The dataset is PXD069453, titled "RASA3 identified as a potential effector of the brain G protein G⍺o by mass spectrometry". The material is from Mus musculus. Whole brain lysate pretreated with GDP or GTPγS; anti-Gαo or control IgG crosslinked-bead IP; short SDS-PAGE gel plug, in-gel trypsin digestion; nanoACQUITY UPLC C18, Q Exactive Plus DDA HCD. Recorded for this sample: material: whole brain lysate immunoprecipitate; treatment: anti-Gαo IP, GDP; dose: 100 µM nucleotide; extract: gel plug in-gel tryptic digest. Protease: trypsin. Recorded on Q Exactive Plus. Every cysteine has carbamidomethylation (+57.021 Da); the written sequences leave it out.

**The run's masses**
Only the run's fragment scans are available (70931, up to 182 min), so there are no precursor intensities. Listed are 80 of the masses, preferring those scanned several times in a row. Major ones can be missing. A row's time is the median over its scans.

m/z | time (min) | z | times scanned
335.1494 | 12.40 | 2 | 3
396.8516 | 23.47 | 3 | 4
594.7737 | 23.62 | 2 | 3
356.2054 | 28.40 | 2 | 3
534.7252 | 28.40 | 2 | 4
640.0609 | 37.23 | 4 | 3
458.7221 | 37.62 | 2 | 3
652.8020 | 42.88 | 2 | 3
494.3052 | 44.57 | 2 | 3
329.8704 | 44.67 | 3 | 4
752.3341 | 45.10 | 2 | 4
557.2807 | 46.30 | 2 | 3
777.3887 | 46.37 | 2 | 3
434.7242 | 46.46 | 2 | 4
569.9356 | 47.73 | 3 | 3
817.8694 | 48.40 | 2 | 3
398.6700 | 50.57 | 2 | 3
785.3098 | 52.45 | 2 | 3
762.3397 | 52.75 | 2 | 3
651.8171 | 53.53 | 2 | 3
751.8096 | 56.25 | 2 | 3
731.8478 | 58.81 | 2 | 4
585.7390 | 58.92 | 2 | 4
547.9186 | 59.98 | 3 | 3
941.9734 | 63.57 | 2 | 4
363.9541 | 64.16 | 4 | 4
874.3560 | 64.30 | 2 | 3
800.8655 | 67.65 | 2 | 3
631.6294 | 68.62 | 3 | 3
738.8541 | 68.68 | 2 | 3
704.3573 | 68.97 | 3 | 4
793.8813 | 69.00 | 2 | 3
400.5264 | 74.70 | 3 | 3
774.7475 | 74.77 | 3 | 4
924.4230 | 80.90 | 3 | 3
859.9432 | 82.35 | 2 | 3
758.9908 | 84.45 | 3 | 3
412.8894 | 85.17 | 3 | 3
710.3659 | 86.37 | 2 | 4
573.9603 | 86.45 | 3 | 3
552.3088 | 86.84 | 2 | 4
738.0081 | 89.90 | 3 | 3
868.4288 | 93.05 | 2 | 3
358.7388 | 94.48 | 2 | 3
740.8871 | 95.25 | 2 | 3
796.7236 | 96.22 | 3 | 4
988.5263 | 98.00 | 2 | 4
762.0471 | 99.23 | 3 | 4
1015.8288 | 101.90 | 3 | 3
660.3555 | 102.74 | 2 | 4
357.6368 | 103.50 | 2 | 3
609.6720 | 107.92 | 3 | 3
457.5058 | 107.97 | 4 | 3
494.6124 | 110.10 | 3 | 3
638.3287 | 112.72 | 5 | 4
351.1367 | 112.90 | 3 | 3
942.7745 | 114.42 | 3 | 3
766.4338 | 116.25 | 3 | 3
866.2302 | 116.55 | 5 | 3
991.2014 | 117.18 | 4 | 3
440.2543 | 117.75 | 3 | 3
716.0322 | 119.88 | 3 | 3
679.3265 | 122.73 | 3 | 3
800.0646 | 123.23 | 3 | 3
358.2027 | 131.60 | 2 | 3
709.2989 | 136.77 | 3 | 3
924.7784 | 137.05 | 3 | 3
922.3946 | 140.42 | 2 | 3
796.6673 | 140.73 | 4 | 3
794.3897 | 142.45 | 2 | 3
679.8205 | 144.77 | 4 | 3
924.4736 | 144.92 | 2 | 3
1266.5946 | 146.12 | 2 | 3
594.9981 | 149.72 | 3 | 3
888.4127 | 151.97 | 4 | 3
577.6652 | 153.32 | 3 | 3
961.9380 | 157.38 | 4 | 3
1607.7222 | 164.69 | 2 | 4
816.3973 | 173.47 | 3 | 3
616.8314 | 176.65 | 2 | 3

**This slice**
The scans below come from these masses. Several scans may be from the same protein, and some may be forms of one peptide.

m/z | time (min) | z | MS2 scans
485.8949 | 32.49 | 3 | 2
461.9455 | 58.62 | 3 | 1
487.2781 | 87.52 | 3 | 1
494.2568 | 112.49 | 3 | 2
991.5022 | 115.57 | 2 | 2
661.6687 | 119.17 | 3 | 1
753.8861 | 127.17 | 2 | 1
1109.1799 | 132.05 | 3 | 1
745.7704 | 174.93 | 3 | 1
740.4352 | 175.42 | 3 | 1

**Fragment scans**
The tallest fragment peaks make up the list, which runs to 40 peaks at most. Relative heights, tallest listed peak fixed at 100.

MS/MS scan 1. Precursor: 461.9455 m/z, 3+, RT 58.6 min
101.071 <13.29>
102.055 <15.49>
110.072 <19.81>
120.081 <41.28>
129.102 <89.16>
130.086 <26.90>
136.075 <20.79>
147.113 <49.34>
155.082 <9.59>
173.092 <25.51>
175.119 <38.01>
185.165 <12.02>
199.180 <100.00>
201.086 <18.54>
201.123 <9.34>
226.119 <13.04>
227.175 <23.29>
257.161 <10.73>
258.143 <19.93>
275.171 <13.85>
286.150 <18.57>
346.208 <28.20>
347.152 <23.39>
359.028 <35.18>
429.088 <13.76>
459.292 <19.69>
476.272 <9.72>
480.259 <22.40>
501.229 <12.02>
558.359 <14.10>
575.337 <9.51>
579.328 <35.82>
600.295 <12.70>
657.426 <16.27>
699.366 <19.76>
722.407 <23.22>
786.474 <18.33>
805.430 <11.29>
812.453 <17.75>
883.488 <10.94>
Proposed sequence: IIAGDKEVVIAQK
How sure: secure
Also possible: nothing close
Identified fragments: imm(Q) = 101.071, imm(E) = 102.055, y(1)-H2O = 129.102, y(1)-NH3 = 130.086, y(1) = 147.113, a(2) = 199.180, b(2) = 227.175, y(2)-H2O = 257.161, y(2)-NH3 = 258.143, y(2) = 275.171, y(3) = 346.208, y(4) = 459.292, y(5) = 558.359, y(11) 2+ = 579.328, y(6) = 657.426, y(7) = 786.474

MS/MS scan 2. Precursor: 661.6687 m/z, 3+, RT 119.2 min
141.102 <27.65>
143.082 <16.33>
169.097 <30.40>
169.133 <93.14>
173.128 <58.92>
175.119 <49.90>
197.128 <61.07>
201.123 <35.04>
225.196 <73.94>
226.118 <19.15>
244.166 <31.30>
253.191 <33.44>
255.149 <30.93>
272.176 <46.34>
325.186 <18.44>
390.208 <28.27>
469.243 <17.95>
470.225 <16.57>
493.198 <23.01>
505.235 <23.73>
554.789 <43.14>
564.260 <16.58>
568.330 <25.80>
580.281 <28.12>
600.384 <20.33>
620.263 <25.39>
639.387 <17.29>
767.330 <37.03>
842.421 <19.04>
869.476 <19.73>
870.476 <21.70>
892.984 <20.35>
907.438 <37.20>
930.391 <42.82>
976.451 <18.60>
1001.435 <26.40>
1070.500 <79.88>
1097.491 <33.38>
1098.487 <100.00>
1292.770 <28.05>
Proposed sequence: TVTNAVVTVPAYFN[+0.9840]DSQR
How sure: favoured
Also possible: nothing close
Identified fragments: a(2) = 173.128, y(1) = 175.119, b(2) = 201.123, y(3) = 390.208, b(5)-H2O = 469.243, b(5)-NH3 = 470.225, y(4) = 505.235, y(5) = 620.263, y(6) = 767.330, y(7) = 930.391, y(8) = 1001.435, y(9) = 1098.487

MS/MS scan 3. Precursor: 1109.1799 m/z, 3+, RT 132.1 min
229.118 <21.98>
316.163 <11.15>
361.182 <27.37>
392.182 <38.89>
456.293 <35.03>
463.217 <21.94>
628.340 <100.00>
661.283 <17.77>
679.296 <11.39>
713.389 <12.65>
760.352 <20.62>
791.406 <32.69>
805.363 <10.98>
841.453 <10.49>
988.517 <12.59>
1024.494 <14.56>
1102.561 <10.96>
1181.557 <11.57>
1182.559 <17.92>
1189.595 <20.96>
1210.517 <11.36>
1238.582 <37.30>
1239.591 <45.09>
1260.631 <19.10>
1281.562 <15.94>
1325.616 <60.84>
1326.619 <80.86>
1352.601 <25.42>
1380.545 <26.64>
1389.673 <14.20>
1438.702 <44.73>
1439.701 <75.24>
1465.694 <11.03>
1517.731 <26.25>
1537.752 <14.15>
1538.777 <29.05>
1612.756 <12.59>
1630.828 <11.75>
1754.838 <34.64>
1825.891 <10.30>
Proposed sequence: [-17.0265]-QRDHGEVGMEEEPFALGAEASNFQQEPIAR
How sure: probable
Also possible: nothing close
Identified fragments: y(4) = 456.293, y(6) = 713.389, b(7) = 805.363, y(7) = 841.453, y(8) = 988.517, y(9) = 1102.561, y(10) = 1189.595, y(11) = 1260.631, b(12) = 1380.545, y(12) = 1389.673, y(14) = 1517.731, y(15) = 1630.828
Likely co-fragmented peptide: DLYANTVLSGGTTMYPGIADR, 2+, precursor 1108.04. Ions: b(2) = 229.118, y(3) = 361.182, b(3) = 392.182, b(4) = 463.217, y(6) = 628.340, y(7) = 791.406, y(11) = 1181.557, y(12) = 1238.582, y(13) = 1325.616, y(14) = 1438.702

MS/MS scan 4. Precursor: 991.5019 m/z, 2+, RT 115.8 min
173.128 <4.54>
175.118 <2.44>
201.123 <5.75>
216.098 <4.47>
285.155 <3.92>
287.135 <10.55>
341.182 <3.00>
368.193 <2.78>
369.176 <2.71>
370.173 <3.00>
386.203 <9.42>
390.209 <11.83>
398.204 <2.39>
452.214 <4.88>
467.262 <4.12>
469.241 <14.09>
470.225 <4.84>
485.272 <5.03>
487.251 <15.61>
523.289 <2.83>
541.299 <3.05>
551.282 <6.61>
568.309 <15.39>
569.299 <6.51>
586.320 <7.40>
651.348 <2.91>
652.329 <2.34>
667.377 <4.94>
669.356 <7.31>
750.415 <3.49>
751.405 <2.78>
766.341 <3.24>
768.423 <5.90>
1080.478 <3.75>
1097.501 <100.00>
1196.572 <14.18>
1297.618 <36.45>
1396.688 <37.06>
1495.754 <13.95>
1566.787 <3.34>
Proposed sequence: TVTNAVVTVPAYFNDSQR
How sure: secure
Also possible: nothing close
Identified fragments: a(2) = 173.128, y(1) = 175.118, b(2) = 201.123, TN internal = 216.098, NAV internal = 285.155, TNA internal = 287.135, VTNA internal = 386.203, y(3) = 390.209, b(4)-H2O = 398.204, b(5)-H2O = 469.241, b(5)-NH3 = 470.225, b(5) = 487.251, b(6)-H2O = 568.309, b(6) = 586.320, b(7)-H2O = 667.377, y(6) = 766.341, b(8)-H2O = 768.423, y(9)-NH3 = 1080.478, y(9) = 1097.501, y(10) = 1196.572, y(11) = 1297.618, y(12) = 1396.688, y(13) = 1495.754, y(14) = 1566.787

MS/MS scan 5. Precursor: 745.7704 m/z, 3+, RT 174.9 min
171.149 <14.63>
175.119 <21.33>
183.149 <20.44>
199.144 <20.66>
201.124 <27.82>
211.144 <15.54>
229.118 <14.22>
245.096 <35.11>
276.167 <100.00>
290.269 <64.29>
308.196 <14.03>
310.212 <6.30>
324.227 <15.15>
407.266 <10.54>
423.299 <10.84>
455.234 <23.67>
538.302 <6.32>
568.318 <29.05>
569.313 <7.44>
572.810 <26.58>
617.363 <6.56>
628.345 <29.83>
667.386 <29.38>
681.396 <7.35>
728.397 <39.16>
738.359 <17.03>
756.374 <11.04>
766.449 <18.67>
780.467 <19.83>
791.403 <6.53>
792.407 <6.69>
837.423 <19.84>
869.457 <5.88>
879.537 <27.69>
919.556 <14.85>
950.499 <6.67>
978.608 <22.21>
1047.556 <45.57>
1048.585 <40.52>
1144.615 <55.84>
Proposed sequence: VVLPM[+15.9949]PILVLPPIVMSMLEK
How sure: probable
Also possible: nothing close
Identified fragments: a(2) = 171.149, b(2) = 199.144, LPP internal = 308.196, VLP internal = 310.212, PIL internal = 324.227, VLPP internal = 407.266, PILV internal = 423.299, LPM[+15.9949]P internal = 455.234, b(5)-H2O = 538.302, PM[+15.9949]PIL internal = 568.318, y(10) 2+ = 572.810, PM[+15.9949]PILV internal = 667.386, y(6) = 738.359, b(7) = 766.449, y(7) = 837.423, b(8) = 879.537, y(8) = 950.499, b(9) = 978.608, y(9) = 1047.556, y(10) = 1144.615

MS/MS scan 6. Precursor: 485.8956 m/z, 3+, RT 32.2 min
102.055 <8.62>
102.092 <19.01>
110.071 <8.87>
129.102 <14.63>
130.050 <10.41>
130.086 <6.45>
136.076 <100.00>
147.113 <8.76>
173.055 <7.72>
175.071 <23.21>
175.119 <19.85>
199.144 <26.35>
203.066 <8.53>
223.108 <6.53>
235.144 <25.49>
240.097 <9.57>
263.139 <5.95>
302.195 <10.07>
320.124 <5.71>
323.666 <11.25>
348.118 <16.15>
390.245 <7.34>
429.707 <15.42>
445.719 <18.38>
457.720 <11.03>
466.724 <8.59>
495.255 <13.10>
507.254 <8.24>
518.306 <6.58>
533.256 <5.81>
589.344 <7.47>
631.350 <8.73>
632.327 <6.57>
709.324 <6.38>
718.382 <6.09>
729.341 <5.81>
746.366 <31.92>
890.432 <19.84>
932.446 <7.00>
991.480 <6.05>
Proposed sequence: unassigned

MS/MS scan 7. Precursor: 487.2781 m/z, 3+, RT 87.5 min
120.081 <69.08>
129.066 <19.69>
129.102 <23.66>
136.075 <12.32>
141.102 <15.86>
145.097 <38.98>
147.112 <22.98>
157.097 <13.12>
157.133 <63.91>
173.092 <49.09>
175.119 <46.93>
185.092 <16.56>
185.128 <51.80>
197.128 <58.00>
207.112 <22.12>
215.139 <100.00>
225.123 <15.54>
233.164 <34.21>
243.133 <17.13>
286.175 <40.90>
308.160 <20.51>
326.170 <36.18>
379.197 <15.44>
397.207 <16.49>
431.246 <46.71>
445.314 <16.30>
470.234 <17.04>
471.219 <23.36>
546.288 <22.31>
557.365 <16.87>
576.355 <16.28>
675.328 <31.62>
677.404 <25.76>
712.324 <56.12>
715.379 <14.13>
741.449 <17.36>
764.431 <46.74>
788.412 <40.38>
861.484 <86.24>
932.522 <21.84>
Proposed sequence: unassigned

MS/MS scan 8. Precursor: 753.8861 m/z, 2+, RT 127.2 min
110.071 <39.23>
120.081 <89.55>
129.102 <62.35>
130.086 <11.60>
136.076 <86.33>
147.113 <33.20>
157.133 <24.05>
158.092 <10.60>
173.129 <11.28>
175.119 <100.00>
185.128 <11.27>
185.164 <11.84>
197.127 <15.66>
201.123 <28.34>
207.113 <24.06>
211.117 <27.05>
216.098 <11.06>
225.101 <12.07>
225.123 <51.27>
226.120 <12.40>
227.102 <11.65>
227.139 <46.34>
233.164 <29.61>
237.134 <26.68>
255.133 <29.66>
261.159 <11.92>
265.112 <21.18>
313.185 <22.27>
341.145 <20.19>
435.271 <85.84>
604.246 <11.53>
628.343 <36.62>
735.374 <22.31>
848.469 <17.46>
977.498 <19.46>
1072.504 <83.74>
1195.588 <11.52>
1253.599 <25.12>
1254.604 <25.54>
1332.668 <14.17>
Proposed sequence: [+26.0157]-ARFEELNADLFR
How sure: favoured
Also possible: nothing close
Identified fragments: imm(F) = 120.081, y(1)-NH3 = 158.092, y(1) = 175.119, b(2)-NH3 = 237.134, y(3) = 435.271, y(6) = 735.374, y(7) = 848.469, y(8) = 977.498, b(9) = 1072.504, y(10) = 1253.599, y(10) iso1 = 1254.604, b(11) = 1332.668

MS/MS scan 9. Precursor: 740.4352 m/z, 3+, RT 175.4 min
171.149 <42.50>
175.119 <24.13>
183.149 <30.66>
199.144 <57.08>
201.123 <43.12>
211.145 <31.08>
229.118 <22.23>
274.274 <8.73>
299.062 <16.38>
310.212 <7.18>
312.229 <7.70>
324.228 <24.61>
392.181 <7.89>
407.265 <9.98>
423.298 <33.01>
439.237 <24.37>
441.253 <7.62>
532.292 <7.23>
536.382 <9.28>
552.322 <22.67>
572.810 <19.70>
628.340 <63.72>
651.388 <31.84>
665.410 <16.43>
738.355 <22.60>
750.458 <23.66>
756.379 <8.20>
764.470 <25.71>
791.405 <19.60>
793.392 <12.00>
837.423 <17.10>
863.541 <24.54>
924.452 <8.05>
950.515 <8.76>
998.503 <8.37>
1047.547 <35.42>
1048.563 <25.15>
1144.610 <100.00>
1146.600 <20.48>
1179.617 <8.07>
Relative to scan 5, the neutral mass is about 16.01 Da lighter. The peaks in common include that scan's b(2), y(6), y(7), y(8), y(10) and y(10) 2+. Shifted by that mass: scan 5's b(7) to 750.458, b(8) to 863.541.
Proposed sequence: VVLPMPILVLPPIVMSMLEK
How sure: probable
Also possible: nothing close
Identified fragments: a(2) = 171.149, b(2) = 199.144, VLP internal = 310.212, b(3) = 312.229, PIL internal = 324.228, VLPP internal = 407.265, PILV internal = 423.298, LPMP internal = 439.237, VLPM internal = 441.253, PILVL internal = 536.382, PMPIL internal = 552.322, y(10) 2+ = 572.810, PMPILV internal = 651.388, y(6) = 738.355, b(7) = 750.458, y(7) = 837.423, b(8) = 863.541, y(8) = 950.515, y(10) = 1144.610

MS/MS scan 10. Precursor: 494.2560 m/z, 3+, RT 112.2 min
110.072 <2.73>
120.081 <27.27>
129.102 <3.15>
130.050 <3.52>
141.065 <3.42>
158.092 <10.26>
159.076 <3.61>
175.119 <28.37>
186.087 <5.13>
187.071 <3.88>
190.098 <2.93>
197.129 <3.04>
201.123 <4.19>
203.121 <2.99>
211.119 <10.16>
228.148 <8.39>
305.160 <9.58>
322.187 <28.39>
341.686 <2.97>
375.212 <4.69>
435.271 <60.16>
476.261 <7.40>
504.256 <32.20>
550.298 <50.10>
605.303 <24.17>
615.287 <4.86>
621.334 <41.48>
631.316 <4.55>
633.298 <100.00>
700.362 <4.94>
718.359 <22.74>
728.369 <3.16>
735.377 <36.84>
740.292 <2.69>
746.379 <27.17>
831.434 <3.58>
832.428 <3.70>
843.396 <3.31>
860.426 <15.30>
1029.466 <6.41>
Proposed sequence: ARFEELNADLFR
How sure: secure
Also possible: nothing close
Identified fragments: imm(F) = 120.081, y(1)-NH3 = 158.092, AD-CO internal = 159.076, y(1) = 175.119, NA internal = 186.087, AD internal = 187.071, b(2)-NH3 = 211.119, b(2) = 228.148, y(2)-NH3 = 305.160, y(2) = 322.187, b(3) = 375.212, y(3) = 435.271, a(4) = 476.261, b(4) = 504.256, y(4) = 550.298, a(5) = 605.303, b(5)-H2O = 615.287, y(5) = 621.334, b(5) = 633.298, b(6)-H2O = 728.369, y(6) = 735.377, b(6) = 746.379, y(7)-NH3 = 831.434, a(7) = 832.428, b(7)-NH3 = 843.396, b(7) = 860.426, b(9)-NH3 = 1029.466

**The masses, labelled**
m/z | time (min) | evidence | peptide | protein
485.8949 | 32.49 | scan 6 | no label | -
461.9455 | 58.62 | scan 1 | IIAGDKEVVIAQK | Sec31a
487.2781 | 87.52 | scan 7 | no label | -
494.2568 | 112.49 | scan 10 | ARFEELNADLFR | Hspa8 (or a close relative)
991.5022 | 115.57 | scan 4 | TVTNAVVTVPAYFNDSQR | Hspa8
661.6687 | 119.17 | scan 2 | TVTNAVVTVPAYFN[+0.9840]DSQR (uncertain) | Hspa8, if the peptide is right
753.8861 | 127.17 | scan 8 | [+26.0157]-ARFEELNADLFR (uncertain) | Hspa8 (or a close relative), if the peptide is right
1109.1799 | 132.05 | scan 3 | [-17.0265]-QRDHGEVGMEEEPFALGAEASNFQQEPIAR | Synpo
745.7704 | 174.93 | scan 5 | VVLPM[+15.9949]PILVLPPIVMSMLEK | Sfxn5
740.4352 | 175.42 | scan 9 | VVLPMPILVLPPIVMSMLEK | Sfxn5

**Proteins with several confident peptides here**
- Scans 4 and 10: 2 peptides of Heat shock cognate 71 kDa protein (Hspa8, P63017). These scans cover residues 138-155 and 300-311 of its 646 residues. 1 of the peptides could also come from a close relative. Scans 2 and 8 may belong here too.